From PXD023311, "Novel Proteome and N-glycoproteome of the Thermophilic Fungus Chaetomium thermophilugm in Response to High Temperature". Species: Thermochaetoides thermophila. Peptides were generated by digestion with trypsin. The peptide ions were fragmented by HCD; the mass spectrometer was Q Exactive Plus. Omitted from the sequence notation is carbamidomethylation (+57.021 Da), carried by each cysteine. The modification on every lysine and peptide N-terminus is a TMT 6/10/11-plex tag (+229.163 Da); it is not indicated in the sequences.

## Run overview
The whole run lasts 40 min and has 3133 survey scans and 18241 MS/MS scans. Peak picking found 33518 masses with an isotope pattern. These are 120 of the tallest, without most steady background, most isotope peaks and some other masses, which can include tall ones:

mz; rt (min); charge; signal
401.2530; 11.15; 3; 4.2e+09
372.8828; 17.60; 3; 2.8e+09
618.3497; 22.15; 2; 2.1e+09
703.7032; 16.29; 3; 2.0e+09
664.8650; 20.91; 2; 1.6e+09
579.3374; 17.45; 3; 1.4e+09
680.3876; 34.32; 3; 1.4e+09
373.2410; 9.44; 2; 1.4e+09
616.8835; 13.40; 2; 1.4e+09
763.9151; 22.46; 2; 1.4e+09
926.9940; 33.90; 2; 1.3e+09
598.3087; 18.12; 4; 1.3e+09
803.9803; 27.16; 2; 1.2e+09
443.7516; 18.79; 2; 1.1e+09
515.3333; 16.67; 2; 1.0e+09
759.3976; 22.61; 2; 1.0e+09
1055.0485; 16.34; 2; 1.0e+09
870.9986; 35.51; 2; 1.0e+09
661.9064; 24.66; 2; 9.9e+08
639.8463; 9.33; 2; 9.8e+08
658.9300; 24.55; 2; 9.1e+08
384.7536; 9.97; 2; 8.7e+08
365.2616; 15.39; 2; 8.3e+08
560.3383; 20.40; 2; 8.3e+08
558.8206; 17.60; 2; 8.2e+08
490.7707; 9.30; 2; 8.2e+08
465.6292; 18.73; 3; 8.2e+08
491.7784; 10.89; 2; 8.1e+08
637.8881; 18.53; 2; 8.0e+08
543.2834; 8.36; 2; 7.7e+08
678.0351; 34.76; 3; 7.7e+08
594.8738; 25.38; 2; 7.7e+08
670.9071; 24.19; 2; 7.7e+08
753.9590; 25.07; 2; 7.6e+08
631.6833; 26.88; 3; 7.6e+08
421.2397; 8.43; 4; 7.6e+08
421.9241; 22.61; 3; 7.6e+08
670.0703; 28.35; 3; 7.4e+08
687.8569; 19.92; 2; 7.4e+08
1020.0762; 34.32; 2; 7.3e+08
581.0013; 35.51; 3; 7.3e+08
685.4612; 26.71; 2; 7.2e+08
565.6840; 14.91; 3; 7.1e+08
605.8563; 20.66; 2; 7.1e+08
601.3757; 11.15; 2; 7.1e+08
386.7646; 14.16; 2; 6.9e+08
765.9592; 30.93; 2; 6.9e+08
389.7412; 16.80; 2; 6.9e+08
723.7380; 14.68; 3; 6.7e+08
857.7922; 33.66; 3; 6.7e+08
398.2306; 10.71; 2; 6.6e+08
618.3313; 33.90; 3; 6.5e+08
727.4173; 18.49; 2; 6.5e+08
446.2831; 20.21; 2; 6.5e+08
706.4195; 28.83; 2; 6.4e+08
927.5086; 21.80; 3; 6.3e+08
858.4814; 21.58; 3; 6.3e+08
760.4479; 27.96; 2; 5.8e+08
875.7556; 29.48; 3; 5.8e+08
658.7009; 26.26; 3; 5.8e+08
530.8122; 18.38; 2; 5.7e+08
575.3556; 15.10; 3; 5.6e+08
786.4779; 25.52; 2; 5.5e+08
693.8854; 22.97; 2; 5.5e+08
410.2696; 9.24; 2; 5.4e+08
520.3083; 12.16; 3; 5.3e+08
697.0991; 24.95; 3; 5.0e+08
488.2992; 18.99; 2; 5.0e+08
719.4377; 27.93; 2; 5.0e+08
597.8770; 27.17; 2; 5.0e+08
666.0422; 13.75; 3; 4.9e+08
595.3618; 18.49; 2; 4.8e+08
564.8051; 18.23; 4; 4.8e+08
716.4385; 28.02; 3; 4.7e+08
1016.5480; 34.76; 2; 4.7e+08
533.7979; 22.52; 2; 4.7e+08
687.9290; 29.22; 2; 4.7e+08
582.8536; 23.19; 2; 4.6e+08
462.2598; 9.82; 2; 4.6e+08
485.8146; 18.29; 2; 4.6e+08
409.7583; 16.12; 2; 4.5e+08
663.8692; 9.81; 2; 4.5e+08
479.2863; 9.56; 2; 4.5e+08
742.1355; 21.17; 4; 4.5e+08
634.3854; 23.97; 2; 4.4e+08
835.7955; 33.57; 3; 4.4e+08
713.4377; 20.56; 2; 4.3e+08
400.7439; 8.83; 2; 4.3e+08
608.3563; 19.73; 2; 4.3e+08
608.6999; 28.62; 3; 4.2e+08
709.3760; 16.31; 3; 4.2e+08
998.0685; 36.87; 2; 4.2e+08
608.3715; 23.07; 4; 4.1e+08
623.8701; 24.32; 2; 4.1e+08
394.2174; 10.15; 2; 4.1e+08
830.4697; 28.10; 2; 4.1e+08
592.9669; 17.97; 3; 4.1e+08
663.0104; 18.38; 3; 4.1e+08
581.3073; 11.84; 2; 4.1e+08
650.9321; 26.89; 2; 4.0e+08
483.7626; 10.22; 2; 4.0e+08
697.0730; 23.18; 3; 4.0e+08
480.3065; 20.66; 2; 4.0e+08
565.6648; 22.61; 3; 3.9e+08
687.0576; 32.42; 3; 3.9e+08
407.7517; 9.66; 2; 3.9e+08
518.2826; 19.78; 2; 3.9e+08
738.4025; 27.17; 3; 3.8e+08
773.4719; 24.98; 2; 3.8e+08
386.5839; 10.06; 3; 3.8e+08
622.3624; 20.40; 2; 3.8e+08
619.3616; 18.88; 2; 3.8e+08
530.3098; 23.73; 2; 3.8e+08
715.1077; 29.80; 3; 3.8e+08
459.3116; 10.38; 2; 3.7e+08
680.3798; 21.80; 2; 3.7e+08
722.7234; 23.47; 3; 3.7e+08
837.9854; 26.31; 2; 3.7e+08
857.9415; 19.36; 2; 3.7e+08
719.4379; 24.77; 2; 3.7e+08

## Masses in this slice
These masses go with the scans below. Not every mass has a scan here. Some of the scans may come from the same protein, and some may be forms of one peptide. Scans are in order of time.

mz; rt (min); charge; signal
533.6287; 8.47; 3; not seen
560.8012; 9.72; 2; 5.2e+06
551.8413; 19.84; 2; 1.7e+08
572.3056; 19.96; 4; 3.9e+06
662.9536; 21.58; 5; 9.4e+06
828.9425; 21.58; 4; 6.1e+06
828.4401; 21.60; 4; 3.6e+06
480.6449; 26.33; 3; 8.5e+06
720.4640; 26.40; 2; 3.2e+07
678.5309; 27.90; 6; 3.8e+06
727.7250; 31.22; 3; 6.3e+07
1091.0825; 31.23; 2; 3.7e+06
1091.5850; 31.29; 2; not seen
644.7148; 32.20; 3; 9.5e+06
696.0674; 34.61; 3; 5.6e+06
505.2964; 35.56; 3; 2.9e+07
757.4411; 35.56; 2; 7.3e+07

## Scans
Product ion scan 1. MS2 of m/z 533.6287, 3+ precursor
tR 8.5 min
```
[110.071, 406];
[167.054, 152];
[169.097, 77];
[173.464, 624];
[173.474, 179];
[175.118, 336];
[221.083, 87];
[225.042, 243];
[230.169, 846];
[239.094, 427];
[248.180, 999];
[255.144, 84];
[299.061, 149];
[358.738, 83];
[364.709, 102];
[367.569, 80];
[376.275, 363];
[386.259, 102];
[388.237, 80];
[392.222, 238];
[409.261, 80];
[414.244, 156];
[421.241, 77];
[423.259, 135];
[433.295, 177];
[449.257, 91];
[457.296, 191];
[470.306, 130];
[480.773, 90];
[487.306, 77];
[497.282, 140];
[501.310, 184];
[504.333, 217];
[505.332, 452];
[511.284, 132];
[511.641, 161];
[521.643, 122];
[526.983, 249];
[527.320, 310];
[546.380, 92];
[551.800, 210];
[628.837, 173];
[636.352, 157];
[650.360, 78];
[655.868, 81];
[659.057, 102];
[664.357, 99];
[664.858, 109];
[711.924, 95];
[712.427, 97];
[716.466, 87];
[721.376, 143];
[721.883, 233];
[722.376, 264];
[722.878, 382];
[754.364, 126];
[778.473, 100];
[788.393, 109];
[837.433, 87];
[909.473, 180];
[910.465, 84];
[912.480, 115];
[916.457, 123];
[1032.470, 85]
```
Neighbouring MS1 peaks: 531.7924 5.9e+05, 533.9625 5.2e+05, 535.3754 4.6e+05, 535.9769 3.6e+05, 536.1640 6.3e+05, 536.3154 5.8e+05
Candidates:
#1 KEEPCPGAPR (likely, 70%)
Fragment matches: 175.118: y1+ +R | 497.282: y5+ | 754.364: y7+ +PC | 716.466: b2+ +KE | 358.738: b2++ | 423.259: b3++ +E | 551.800: b5++ +PC | 628.837: b7++ +PG | 664.357: b8++ +A | 255.144: y2-NH3+ | 230.169: intact tag | 664.858: b8++ isotope

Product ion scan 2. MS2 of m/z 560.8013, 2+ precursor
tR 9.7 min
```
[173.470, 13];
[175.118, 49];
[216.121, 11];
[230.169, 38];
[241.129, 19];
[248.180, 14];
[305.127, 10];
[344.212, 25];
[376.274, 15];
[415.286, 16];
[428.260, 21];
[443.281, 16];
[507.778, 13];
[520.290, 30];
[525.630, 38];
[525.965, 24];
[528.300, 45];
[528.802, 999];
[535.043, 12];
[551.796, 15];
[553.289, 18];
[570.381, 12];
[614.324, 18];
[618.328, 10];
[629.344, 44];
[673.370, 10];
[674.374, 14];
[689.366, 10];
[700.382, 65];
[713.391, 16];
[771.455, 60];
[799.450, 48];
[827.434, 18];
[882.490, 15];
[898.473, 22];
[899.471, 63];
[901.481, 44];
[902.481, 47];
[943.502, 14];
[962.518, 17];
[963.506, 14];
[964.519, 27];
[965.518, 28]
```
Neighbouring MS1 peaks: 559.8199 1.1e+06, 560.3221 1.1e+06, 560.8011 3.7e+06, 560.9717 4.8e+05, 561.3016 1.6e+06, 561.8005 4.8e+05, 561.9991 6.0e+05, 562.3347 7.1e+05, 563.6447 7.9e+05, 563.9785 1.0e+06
Candidates:
#1 NVGEAVM[Oxidation]R (very likely, 90%)
Fragment matches: 175.118: y1+ +R | 344.212: b1+ +N | 443.281: b2+ +V | 629.344: b4+ +GE | 700.382: b5+ +A | 799.450: b6+ +V | 305.127: y2-NH3+ | 428.260: y4-CH4SO+ | 614.324: y6-CH4SO+ | 713.391: y7-CH4SO+ | 882.490: b7-CH4SO+ | 415.286: a2+ | 771.455: a6+ | 528.802: prec-CH4SO++ | 551.796: prec-H2O++ | 230.169: intact tag

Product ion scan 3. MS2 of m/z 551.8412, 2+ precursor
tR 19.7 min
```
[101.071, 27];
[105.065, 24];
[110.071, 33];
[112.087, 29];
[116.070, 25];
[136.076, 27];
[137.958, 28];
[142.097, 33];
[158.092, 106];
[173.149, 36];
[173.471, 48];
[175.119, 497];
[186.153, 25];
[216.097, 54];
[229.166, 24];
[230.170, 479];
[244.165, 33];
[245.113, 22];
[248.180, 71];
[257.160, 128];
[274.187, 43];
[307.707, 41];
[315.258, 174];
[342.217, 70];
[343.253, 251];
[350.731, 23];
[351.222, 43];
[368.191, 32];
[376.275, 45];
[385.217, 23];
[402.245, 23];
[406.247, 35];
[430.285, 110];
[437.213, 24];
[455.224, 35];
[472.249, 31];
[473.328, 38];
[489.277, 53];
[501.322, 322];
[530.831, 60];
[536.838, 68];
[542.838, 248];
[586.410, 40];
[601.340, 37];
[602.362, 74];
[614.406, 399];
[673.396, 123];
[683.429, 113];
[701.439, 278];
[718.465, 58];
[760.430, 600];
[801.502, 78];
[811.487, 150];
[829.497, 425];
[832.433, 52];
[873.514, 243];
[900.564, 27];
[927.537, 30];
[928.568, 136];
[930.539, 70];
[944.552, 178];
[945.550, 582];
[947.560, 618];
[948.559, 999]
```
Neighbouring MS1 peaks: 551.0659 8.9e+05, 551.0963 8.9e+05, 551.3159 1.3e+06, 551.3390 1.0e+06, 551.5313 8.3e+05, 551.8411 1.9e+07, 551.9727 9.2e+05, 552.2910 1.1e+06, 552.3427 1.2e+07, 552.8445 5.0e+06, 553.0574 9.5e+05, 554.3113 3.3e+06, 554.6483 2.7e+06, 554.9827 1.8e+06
Candidates:
#1 LSALSQVR (near certain, 99%)
Fragment matches: 175.119: y1+ +R | 274.187: y2+ +V | 402.245: y3+ +Q | 489.277: y4+ +S | 602.362: y5+ +L | 673.396: y6+ +A | 760.430: y7+ +S | 343.253: b1+ +L | 430.285: b2+ +S | 501.322: b3+ +A | 614.406: b4+ +L | 701.439: b5+ +S | 829.497: b6+ +Q | 928.568: b7+ +V | 158.092: y1-NH3+ | 257.160: y2-NH3+ | 385.217: y3-NH3+ | 472.249: y4-NH3+ | 683.429: b5-H2O+ | 811.487: b6-H2O+ | 315.258: a1+ | 473.328: a3+ | 586.410: a4+ | 801.502: a6+ | 900.564: a7+ | 542.838: prec-H2O++ | 216.097: int(SQ) | 101.071: Q immonium | 112.087: R-NH3 immonium | 230.170: intact tag

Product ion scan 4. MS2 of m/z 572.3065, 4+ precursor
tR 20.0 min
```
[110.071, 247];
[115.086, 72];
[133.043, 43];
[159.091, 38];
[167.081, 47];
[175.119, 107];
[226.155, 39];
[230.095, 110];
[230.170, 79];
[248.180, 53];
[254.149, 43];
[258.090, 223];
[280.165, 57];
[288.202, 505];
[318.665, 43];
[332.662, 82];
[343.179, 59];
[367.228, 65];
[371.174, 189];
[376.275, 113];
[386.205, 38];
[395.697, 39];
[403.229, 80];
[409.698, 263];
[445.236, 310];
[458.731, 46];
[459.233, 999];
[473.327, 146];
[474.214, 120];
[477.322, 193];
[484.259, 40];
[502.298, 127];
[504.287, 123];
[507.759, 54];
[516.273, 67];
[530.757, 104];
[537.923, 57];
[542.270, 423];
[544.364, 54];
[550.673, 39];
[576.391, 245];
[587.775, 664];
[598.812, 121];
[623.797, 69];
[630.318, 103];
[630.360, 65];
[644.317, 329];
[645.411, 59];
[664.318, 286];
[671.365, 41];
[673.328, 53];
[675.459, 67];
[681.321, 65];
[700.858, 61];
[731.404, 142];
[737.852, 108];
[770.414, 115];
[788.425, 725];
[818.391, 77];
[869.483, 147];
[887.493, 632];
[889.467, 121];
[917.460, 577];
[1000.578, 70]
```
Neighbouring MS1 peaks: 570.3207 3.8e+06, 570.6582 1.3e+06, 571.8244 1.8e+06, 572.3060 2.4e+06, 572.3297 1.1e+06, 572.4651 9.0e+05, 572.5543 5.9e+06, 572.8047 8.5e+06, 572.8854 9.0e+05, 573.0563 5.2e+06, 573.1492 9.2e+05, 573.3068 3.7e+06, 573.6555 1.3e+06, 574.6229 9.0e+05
Candidates:
#1 QYCHEIWVEHVVTK (near certain, 99%)
Fragment matches: 376.275: y1+ +K | 477.322: y2+ +T | 576.391: y3+ +V | 675.459: y4+ +V | 681.321: b3+ +QYC | 409.698: b4++ +H | 474.214: b5++ +E | 530.757: b6++ +I | 623.797: b7++ +W | 673.328: b8++ +V | 737.852: b9++ +E | 537.923: b10+++ +H | 110.071: H immonium | 133.043: C(cam) immonium | 159.091: W immonium | 230.170: intact tag

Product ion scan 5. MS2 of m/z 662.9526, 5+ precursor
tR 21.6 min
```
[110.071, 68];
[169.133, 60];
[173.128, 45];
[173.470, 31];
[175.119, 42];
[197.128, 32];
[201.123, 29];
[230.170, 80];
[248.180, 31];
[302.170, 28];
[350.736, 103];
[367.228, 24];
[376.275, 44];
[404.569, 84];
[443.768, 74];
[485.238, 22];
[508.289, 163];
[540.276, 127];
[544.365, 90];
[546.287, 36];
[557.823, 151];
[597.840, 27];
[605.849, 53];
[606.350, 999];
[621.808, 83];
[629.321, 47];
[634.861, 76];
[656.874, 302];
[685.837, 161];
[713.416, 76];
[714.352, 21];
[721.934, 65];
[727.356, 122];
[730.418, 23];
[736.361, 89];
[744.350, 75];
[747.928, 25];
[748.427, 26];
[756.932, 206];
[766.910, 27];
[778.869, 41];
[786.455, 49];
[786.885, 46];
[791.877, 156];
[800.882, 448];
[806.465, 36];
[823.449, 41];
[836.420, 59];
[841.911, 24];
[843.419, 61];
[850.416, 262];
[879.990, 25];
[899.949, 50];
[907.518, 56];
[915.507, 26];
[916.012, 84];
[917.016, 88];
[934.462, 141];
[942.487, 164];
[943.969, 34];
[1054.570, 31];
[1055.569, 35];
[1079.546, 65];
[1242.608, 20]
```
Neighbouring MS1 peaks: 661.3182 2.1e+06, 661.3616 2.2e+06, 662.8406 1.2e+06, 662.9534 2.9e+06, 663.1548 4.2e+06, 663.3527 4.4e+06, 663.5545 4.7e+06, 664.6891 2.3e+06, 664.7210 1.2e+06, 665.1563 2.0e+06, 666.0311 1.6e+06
Candidates:
#1 HFDDVVHYQTEVVSITPVEADRPAK (near certain, 99%)
Fragment matches: 376.275: y1+ +K | 544.365: y3+ +PA | 350.736: y4++ +R | 443.768: y6++ +AD | 508.289: y7++ +E | 557.823: y8++ +V | 606.350: y9++ +P | 404.569: y9+++ | 656.874: y10++ +T | 713.416: y11++ +I | 756.932: y12++ +S | 806.465: y13++ +V | 823.449: y20+++ | 367.228: b1+ +H | 629.321: b3+ +FD | 744.350: b4+ +D | 843.419: b5+ +V | 942.487: b6+ +V | 1079.546: b7+ +H | 540.276: b7++ | 1242.608: b8+ +Y | 621.808: b8++ | 685.837: b9++ +Q | 736.361: b10++ +T | 800.882: b11++ +E | 850.416: b12++ +V | 899.949: b13++ +V | 597.840: y9-NH3++ | 747.928: y12-H2O++ | 727.356: b10-H2O++ | 791.877: b11-H2O++ | 934.462: b14-H2O++ | 169.133: int(PV-CO) | 173.128: int(SI-CO) | 197.128: int(PV) | 201.123: int(SI) | 302.170: int(SIT) | 110.071: H immonium | 230.170: intact tag | 748.427: y12-H2O++ isotope

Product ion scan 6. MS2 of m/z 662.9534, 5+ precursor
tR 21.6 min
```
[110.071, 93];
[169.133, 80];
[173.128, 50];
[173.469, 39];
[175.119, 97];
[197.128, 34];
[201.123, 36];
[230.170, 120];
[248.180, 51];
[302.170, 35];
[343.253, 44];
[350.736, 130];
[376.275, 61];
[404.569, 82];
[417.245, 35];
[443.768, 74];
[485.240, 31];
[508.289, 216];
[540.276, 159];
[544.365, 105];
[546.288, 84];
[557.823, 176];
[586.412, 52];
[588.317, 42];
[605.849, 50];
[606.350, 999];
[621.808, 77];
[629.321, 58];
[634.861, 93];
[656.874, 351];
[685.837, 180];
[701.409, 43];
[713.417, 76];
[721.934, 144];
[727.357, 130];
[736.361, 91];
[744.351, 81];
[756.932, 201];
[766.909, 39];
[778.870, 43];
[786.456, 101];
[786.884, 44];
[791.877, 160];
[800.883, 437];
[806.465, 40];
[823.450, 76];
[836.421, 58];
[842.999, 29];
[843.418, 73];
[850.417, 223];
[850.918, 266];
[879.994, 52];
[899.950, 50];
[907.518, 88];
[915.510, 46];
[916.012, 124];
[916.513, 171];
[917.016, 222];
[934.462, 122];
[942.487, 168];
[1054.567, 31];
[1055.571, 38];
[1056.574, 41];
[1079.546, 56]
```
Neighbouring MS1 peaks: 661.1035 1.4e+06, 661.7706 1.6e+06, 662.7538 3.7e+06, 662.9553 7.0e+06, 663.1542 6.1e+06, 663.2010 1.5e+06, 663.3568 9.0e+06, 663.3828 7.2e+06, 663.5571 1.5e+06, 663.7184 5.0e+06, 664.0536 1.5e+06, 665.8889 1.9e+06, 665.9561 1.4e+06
Same precursor as scan 5 and at about the same time. Shared peaks include that scan's y8++, y9++, y9+++, y10++, y11++, y12++, y13++ and y20+++.
Candidates:
#1 HFDDVVHYQTEVVSITPVEADRPAK (near certain, 99%)
Fragment matches: 376.275: y1+ +K | 544.365: y3+ +PA | 350.736: y4++ +R | 443.768: y6++ +AD | 508.289: y7++ +E | 557.823: y8++ +V | 606.350: y9++ +P | 404.569: y9+++ | 656.874: y10++ +T | 713.417: y11++ +I | 756.932: y12++ +S | 806.465: y13++ +V | 823.450: y20+++ | 629.321: b3+ +HFD | 744.351: b4+ +D | 843.418: b5+ +V | 942.487: b6+ +V | 1079.546: b7+ +H | 540.276: b7++ | 621.808: b8++ +Y | 685.837: b9++ +Q | 736.361: b10++ +T | 800.883: b11++ +E | 850.417: b12++ +V | 899.950: b13++ +V | 727.357: b10-H2O++ | 791.877: b11-H2O++ | 934.462: b14-H2O++ | 169.133: int(PV-CO) | 173.128: int(SI-CO) | 197.128: int(PV) | 201.123: int(SI) | 302.170: int(SIT) | 110.071: H immonium | 230.170: intact tag | 850.918: b12++ isotope

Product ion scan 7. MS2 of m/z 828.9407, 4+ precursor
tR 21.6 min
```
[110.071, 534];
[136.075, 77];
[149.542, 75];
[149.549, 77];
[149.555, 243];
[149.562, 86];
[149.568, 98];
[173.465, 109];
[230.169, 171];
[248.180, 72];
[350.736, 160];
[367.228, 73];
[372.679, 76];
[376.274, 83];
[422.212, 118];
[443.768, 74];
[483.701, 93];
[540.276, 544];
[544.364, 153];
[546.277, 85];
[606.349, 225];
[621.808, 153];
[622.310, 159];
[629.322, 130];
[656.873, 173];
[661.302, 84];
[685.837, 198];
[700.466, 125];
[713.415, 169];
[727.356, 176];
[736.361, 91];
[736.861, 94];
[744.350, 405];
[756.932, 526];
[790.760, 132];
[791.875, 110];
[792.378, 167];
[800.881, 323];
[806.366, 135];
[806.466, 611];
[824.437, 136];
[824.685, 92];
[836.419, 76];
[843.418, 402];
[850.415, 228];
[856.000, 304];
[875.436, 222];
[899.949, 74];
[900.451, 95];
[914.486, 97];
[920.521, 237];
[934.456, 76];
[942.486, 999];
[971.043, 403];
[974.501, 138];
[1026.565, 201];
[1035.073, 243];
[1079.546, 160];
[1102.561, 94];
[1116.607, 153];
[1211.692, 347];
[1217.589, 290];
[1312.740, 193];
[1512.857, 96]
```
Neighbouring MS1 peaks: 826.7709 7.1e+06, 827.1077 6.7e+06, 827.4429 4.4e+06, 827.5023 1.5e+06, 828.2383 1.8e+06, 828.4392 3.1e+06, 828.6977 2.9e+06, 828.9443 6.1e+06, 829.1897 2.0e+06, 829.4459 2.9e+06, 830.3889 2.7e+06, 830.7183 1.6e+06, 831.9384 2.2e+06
Candidates:
#1 HFDDVVHYQTEVVSITPVEADRPAK at M+2 (near certain, 99%)
Fragment matches: 376.274: y1+ +K | 544.364: y3+ +PA | 700.466: y4+ +R | 350.736: y4++ | 443.768: y6++ +AD | 1211.692: y9+ +PVE | 606.349: y9++ | 1312.740: y10+ +T | 656.873: y10++ | 713.415: y11++ +I | 1512.857: y12+ +S | 756.932: y12++ | 806.466: y13++ +V | 856.000: y14++ +V | 920.521: y15++ +E | 971.043: y16++ +T | 1035.073: y17++ +Q | 1116.607: y18++ +Y | 367.228: b1+ +H | 629.322: b3+ +FD | 744.350: b4+ +D | 372.679: b4++ | 843.418: b5+ +V | 422.212: b5++ | 942.486: b6+ +V | 1079.546: b7+ +H | 540.276: b7++ | 621.808: b8++ +Y | 685.837: b9++ +Q | 736.361: b10++ +T | 800.881: b11++ +E | 850.415: b12++ +V | 899.949: b13++ +V | 1026.565: y17-NH3++ | 727.356: b10-H2O++ | 791.875: b11-H2O++ | 934.456: b14-H2O++ | 914.486: a6+ | 110.071: H immonium | 136.075: Y immonium | 230.169: intact tag | 622.310: b8++ isotope | 736.861: b10++ isotope | 792.378: b11-H2O++ isotope | 900.451: b13++ isotope

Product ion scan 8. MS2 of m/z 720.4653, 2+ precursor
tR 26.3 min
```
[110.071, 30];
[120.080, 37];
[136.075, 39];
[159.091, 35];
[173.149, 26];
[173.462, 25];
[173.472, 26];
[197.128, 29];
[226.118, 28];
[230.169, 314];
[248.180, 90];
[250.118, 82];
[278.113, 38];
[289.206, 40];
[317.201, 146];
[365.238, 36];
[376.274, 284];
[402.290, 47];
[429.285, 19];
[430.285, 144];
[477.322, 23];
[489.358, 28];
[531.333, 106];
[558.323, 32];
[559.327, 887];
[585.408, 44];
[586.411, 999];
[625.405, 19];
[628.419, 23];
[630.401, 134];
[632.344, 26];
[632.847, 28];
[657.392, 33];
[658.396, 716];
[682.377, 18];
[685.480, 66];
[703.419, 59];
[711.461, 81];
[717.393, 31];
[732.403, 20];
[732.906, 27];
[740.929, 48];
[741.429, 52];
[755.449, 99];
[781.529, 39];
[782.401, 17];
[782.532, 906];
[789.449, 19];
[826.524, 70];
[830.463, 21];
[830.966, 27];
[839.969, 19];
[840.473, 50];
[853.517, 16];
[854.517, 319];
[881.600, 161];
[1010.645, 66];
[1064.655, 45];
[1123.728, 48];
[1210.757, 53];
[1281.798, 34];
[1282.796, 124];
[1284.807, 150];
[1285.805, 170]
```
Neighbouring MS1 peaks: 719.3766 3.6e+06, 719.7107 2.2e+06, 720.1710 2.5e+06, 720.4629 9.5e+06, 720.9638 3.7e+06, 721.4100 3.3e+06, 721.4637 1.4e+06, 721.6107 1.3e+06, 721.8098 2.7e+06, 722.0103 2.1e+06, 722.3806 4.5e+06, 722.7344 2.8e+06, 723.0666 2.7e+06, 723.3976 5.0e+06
Candidates:
#1 SLEVPVPLK (near certain, 99%)
Fragment matches: 376.274: y1+ +K | 489.358: y2+ +L | 586.411: y3+ +P | 685.480: y4+ +V | 782.532: y5+ +P | 881.600: y6+ +V | 1010.645: y7+ +E | 1123.728: y8+ +L | 317.201: b1+ +S | 430.285: b2+ +L | 559.327: b3+ +E | 658.396: b4+ +V | 755.449: b5+ +P | 854.517: b6+ +V | 1064.655: b8+ +PL | 289.206: a1+ | 402.290: a2+ | 531.333: a3+ | 630.401: a4+ | 826.524: a6+ | 711.461: prec-H2O++ | 197.128: int(VP) | 230.169: intact tag

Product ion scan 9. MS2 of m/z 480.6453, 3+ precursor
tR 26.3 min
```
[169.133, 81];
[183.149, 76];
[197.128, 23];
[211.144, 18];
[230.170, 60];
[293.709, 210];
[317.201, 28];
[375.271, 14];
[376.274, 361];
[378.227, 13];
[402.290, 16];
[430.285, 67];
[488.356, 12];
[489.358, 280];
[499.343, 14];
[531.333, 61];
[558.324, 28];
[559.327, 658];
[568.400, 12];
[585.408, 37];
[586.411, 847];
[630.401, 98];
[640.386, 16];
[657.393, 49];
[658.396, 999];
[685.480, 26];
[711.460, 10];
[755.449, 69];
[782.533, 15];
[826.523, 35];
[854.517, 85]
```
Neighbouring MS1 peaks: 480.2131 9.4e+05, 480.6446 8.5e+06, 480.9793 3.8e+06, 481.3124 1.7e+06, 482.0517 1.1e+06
Same neutral mass as scan 8, at another charge and at about the same time. Shared peaks include scan 8's b4+, b5+, b6+, y1+, y2+, y3+, y4+ and y5+.
Candidates:
#1 SLEVPVPLK (near certain, 99%)
Fragment matches: 376.274: y1+ +K | 489.358: y2+ +L | 586.411: y3+ +P | 293.709: y3++ | 685.480: y4+ +V | 782.533: y5+ +P | 317.201: b1+ +S | 430.285: b2+ +L | 559.327: b3+ +E | 658.396: b4+ +V | 755.449: b5+ +P | 854.517: b6+ +V | 568.400: y3-H2O+ | 640.386: b4-H2O+ | 402.290: a2+ | 531.333: a3+ | 630.401: a4+ | 826.523: a6+ | 169.133: int(VP-CO) | 183.149: int(PL-CO) | 197.128: int(VP) | 211.144: int(PL) | 230.170: intact tag

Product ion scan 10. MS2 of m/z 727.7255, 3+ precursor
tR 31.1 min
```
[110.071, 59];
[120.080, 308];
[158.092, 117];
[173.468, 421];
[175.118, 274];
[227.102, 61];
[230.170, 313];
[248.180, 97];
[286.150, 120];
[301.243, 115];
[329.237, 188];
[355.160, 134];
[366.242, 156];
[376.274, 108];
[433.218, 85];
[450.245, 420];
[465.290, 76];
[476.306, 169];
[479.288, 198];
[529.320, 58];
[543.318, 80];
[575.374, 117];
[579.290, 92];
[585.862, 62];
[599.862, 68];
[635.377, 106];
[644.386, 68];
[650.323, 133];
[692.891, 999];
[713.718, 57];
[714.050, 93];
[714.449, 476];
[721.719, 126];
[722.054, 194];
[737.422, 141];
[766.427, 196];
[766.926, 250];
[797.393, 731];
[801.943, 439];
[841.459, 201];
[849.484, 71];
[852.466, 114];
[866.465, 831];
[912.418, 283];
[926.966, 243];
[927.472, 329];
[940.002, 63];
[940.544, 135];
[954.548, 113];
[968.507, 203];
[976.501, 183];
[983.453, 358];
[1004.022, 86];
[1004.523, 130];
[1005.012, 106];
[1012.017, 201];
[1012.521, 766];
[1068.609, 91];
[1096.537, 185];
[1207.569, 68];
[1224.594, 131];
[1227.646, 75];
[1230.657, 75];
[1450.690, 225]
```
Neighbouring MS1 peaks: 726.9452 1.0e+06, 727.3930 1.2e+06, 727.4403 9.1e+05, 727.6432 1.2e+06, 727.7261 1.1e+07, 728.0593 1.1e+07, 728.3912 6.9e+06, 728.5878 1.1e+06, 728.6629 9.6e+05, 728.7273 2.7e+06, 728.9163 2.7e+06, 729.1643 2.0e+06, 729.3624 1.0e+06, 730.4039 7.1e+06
Candidates:
#1 VFVRPEQLADFAEFGAR (near certain, 99%)
Fragment matches: 175.118: y1+ +R | 450.245: y4+ +FGA | 579.290: y5+ +E | 650.323: y6+ +A | 797.393: y7+ +F | 912.418: y8+ +D | 983.453: y9+ +A | 1096.537: y10+ +L | 1224.594: y11+ +Q | 1450.690: y13+ +PE | 926.966: y16++ +FVR | 329.237: b1+ +V | 476.306: b2+ +F | 575.374: b3+ +V | 366.242: b4++ +R | 479.288: b6++ +PE | 543.318: b7++ +Q | 599.862: b8++ +L | 635.377: b9++ +A | 692.891: b10++ +D | 766.427: b11++ +F | 801.943: b12++ +A | 866.465: b13++ +E | 940.002: b14++ +F | 968.507: b15++ +G | 1004.022: b16++ +A | 158.092: y1-NH3+ | 286.150: y3-NH3+ | 433.218: y4-NH3+ | 1207.569: y11-NH3+ | 714.449: b4-NH3+ | 940.544: b6-NH3+ | 1068.609: b7-NH3+ | 301.243: a1+ | 721.719: prec-H2O+++ | 722.054: prec-NH3+++ | 227.102: int(PE) | 355.160: int(PEQ) | 120.080: F immonium | 230.170: intact tag | 766.926: b11++ isotope | 927.472: y16++ isotope | 1004.523: b16++ isotope

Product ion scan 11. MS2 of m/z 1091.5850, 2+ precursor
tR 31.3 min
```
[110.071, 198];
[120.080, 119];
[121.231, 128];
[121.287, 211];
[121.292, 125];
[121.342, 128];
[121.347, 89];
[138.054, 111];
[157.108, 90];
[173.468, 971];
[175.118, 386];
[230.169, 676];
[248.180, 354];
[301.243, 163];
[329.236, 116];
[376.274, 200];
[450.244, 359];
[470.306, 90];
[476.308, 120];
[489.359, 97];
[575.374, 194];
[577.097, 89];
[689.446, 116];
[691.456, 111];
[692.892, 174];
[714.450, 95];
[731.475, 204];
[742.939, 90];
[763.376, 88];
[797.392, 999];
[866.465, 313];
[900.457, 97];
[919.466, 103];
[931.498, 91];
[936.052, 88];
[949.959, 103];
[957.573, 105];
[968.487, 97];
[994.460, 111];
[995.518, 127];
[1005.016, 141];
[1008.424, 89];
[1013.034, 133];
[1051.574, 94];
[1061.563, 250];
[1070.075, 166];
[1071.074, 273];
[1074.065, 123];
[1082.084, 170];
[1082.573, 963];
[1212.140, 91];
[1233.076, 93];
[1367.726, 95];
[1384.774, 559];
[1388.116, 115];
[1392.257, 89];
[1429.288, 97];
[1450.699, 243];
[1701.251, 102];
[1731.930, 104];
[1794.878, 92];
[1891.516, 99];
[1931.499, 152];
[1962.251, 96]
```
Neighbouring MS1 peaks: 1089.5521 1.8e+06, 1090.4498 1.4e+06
Candidates:
#1 VFVRPEQLADFAEFGAR at M+1 (near certain, 99%)
Fragment matches: 175.118: y1+ +R | 450.244: y4+ +FGA | 797.392: y7+ +FAE | 1450.699: y13+ | 329.236: b1+ +V | 476.308: b2+ +F | 575.374: b3+ +V | 731.475: b4+ +R | 957.573: b6+ +PE | 1384.774: b10+ | 692.892: b10++ | 1731.930: b13+ +FAE | 866.465: b13++ | 157.108: y1-H2O+ | 714.450: b4-NH3+ | 995.518: b16-NH3++ | 301.243: a1+ | 1082.084: prec-H2O++ | 1082.573: prec-NH3++ | 120.080: F immonium | 230.169: intact tag

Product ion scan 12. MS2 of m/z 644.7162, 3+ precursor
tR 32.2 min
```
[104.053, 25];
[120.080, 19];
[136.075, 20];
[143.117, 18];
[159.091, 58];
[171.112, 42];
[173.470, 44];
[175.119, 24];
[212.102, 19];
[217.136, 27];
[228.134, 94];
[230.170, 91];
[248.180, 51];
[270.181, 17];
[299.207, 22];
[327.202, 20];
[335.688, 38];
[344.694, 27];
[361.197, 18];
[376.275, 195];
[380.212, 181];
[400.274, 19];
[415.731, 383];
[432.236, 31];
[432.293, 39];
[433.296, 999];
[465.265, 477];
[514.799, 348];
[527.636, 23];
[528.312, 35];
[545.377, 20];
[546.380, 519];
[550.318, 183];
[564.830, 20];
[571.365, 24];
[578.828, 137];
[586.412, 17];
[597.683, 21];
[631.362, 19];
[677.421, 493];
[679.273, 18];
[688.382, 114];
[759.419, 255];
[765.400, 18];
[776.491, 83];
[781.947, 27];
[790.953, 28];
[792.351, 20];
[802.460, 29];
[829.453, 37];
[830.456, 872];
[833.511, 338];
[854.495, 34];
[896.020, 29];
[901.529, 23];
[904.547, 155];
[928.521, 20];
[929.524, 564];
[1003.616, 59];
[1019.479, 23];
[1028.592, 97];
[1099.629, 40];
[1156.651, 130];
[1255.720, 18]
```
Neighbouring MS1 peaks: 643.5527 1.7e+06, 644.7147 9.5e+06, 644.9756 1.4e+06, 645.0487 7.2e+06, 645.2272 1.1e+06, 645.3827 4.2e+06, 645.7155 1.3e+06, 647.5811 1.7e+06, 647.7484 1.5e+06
Candidates:
#1 GLGSSGAAVVAGVMLGK (near certain, 99%)
Fragment matches: 376.275: y1+ +K | 433.296: y2+ +G | 546.380: y3+ +L | 677.421: y4+ +M | 776.491: y5+ +V | 833.511: y6+ +G | 904.547: y7+ +A | 1003.616: y8+ +V | 400.274: b2+ +GL | 631.362: b5+ +GSS | 688.382: b6+ +G | 759.419: b7+ +A | 830.456: b8+ +A | 929.524: b9+ +V | 1028.592: b10+ +V | 1099.629: b11+ +A | 1156.651: b12+ +G | 1255.720: b13+ +V | 802.460: a8+ | 901.529: a9+ | 143.117: int(LG-CO) | 171.112: int(LG) | 228.134: int(VAG) | 270.181: int(AVV) | 327.202: int(VVAG) | 104.053: M immonium | 230.170: intact tag

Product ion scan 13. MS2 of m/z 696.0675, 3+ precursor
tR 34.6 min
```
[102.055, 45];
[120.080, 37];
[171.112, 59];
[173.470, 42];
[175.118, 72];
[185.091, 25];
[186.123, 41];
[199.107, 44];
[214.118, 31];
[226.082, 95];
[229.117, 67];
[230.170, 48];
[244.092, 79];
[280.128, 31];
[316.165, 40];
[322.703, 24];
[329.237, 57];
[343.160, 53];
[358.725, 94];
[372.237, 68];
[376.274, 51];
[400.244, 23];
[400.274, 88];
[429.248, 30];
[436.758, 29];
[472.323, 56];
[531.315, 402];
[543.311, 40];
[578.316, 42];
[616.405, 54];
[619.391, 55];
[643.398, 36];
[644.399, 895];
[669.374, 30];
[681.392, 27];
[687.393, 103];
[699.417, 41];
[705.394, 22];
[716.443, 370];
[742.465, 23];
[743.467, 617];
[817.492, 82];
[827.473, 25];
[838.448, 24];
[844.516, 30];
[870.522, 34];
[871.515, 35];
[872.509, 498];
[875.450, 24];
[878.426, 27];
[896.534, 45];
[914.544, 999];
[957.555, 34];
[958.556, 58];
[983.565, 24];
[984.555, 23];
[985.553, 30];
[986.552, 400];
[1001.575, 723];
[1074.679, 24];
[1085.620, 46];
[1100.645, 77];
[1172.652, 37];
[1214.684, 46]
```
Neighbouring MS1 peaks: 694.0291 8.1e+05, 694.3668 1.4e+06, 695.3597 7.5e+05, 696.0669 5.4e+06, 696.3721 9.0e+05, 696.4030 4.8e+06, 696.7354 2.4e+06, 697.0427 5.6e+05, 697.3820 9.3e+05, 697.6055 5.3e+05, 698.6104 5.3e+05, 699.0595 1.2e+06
Candidates:
#1 VAMIVENVSPTPFALLR (near certain, 99%)
Fragment matches: 175.118: y1+ +R | 472.323: y4+ +ALL | 619.391: y5+ +F | 716.443: y6+ +P | 358.725: y6++ | 817.492: y7+ +T | 914.544: y8+ +P | 1001.575: y9+ +S | 1100.645: y10+ +V | 1214.684: y11+ +N | 329.237: b1+ +V | 400.274: b2+ +A | 531.315: b3+ +M | 644.399: b4+ +I | 743.467: b5+ +V | 872.509: b6+ +E | 986.552: b7+ +N | 1085.620: b8+ +V | 1172.652: b9+ +S | 699.417: y6-NH3+ | 400.244: y7-H2O++ | 896.534: y8-H2O+ | 983.565: y9-H2O+ | 984.555: y9-NH3+ | 616.405: a4+ | 844.516: a6+ | 958.556: a7+ | 171.112: int(PT-CO) | 185.091: int(SP) | 186.123: int(NV-CO) | 199.107: int(PT) | 214.118: int(NV) | 226.082: int(EN-H2O) | 229.117: int(VE) | 244.092: int(EN) | 316.165: int(PFA) | 343.160: int(VEN) | 429.248: int(PFAL) | 102.055: E immonium | 120.080: F immonium | 230.170: intact tag

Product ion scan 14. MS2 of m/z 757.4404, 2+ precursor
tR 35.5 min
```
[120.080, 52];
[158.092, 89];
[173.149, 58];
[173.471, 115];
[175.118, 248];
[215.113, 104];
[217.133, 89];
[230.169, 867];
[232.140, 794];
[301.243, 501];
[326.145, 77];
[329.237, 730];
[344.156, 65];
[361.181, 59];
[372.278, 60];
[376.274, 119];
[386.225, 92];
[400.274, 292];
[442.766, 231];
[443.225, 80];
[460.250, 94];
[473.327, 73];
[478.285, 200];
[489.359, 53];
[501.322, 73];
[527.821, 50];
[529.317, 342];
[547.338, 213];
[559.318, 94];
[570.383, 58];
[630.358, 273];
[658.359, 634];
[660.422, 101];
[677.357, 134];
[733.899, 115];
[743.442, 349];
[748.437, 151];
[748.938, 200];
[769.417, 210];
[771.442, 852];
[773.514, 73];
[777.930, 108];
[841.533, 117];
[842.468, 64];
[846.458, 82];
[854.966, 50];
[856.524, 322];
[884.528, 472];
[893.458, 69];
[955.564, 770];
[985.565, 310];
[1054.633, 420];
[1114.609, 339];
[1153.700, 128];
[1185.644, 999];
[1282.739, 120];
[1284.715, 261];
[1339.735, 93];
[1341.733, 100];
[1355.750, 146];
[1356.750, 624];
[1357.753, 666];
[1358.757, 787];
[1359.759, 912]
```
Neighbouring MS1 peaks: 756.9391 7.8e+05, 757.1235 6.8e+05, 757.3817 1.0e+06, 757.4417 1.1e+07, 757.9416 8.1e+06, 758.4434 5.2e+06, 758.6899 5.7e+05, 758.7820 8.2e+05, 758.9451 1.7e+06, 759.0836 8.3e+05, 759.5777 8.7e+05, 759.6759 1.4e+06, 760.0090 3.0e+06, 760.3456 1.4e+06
Candidates:
#1 VAEEIIAVVEGR (near certain, 99%)
Fragment matches: 175.118: y1+ +R | 232.140: y2+ +G | 361.181: y3+ +E | 460.250: y4+ +V | 559.318: y5+ +V | 630.358: y6+ +A | 743.442: y7+ +I | 856.524: y8+ +I | 985.565: y9+ +E | 1114.609: y10+ +E | 1185.644: y11+ +A | 329.237: b1+ +V | 400.274: b2+ +A | 529.317: b3+ +E | 658.359: b4+ +E | 771.442: b5+ +I | 884.528: b6+ +I | 955.564: b7+ +A | 1054.633: b8+ +V | 1153.700: b9+ +V | 1282.739: b10+ +E | 158.092: y1-NH3+ | 215.113: y2-NH3+ | 344.156: y3-NH3+ | 443.225: y4-NH3+ | 301.243: a1+ | 372.278: a2+ | 501.322: a3+ | 748.437: prec-H2O++ | 230.169: intact tag | 748.938: prec-H2O++ isotope

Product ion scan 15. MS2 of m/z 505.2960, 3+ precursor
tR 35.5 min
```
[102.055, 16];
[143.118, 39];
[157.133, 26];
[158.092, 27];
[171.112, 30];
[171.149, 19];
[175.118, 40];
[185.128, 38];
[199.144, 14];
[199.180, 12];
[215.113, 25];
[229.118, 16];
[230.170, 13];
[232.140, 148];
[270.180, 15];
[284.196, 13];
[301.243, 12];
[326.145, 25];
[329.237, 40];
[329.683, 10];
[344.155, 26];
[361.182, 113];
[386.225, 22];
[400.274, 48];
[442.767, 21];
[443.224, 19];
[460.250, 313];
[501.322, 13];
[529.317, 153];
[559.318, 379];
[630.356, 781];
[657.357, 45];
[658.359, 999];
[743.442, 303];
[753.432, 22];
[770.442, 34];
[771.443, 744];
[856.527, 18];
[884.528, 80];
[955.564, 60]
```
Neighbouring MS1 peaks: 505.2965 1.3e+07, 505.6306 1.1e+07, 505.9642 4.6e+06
Same neutral mass as scan 14, at another charge and at about the same time. The peaks in common include that scan's y1+, y2+, y3+, y4+, y5+, y6+, y7+ and y8+.
Candidates:
#1 VAEEIIAVVEGR (near certain, 99%)
Fragment matches: 175.118: y1+ +R | 232.140: y2+ +G | 361.182: y3+ +E | 460.250: y4+ +V | 559.318: y5+ +V | 630.356: y6+ +A | 743.442: y7+ +I | 856.527: y8+ +I | 329.237: b1+ +V | 400.274: b2+ +A | 529.317: b3+ +E | 658.359: b4+ +E | 771.443: b5+ +I | 884.528: b6+ +I | 955.564: b7+ +A | 158.092: y1-NH3+ | 215.113: y2-NH3+ | 344.155: y3-NH3+ | 443.224: y4-NH3+ | 753.432: b5-H2O+ | 301.243: a1+ | 501.322: a3+ | 143.118: int(AV-CO) | 157.133: int(IA-CO) | 171.112: int(AV) | 171.149: int(VV-CO) | 185.128: int(IA) | 199.144: int(VV) | 229.118: int(VE) | 270.180: int(AVV) | 284.196: int(IAV) | 102.055: E immonium | 230.170: intact tag

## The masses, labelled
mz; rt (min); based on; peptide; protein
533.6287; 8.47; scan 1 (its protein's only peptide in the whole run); KEEPCPGAPR (uncertain); F-box domain-containing protein (G0S2S7), if the peptide is right (rests on one peptide)
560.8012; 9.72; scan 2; NVGEAVM[Oxidation]R; Histidine biosynthesis trifunctional protein (G0SF38)
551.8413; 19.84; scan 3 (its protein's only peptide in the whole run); LSALSQVR; Transketolase (G0SGL7) (rests on one peptide)
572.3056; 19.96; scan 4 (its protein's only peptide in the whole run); QYCHEIWVEHVVTK; Mitochondrial genome maintenance protein MGM101 (G0S960) (rests on one peptide)
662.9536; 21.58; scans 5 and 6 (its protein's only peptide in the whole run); HFDDVVHYQTEVVSITPVEADRPAK; L-ornithine N(5)-monooxygenase [NAD(P)H] (G0S8B7) (rests on one peptide)
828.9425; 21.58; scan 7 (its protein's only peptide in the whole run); HFDDVVHYQTEVVSITPVEADRPAK at M+2; L-ornithine N(5)-monooxygenase [NAD(P)H] (G0S8B7) (rests on one peptide)
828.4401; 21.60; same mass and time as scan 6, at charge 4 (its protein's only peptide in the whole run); HFDDVVHYQTEVVSITPVEADRPAK; L-ornithine N(5)-monooxygenase [NAD(P)H] (G0S8B7) (rests on one peptide)
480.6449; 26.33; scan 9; SLEVPVPLK; Small ribosomal subunit protein uS7m (G0SAI3)
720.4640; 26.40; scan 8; SLEVPVPLK; Small ribosomal subunit protein uS7m (G0SAI3)
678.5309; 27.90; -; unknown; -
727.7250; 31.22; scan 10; VFVRPEQLADFAEFGAR; Histidine biosynthesis trifunctional protein (G0SF38)
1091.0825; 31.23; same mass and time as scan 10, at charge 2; VFVRPEQLADFAEFGAR; Histidine biosynthesis trifunctional protein (G0SF38)
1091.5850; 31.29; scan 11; VFVRPEQLADFAEFGAR at M+1; Histidine biosynthesis trifunctional protein (G0SF38)
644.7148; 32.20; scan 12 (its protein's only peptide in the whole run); GLGSSGAAVVAGVMLGK; Homoserine kinase (G0SE72) (rests on one peptide)
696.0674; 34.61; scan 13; VAMIVENVSPTPFALLR; Meiotically up-regulated protein Msb1/Mug8 domain-containing protein (G0SCJ0)
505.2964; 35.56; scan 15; VAEEIIAVVEGR; Small ribosomal subunit protein uS7m (G0SAI3)
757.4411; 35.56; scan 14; VAEEIIAVVEGR; Small ribosomal subunit protein uS7m (G0SAI3)

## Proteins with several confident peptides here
- Scans 2, 10 and 11: 2 peptides of Histidine biosynthesis trifunctional protein (CTHT_0060690, G0SF38, Chaetomium thermophilum). These scans cover residues 86-102 and 838-845 of its 869 residues.
- Scans 8, 9, 14 and 15: 2 peptides of Small ribosomal subunit protein uS7m (CTHT_0042390, G0SAI3, Chaetomium thermophilum). These scans cover residues 226-234 and 267-278 of its 308 residues.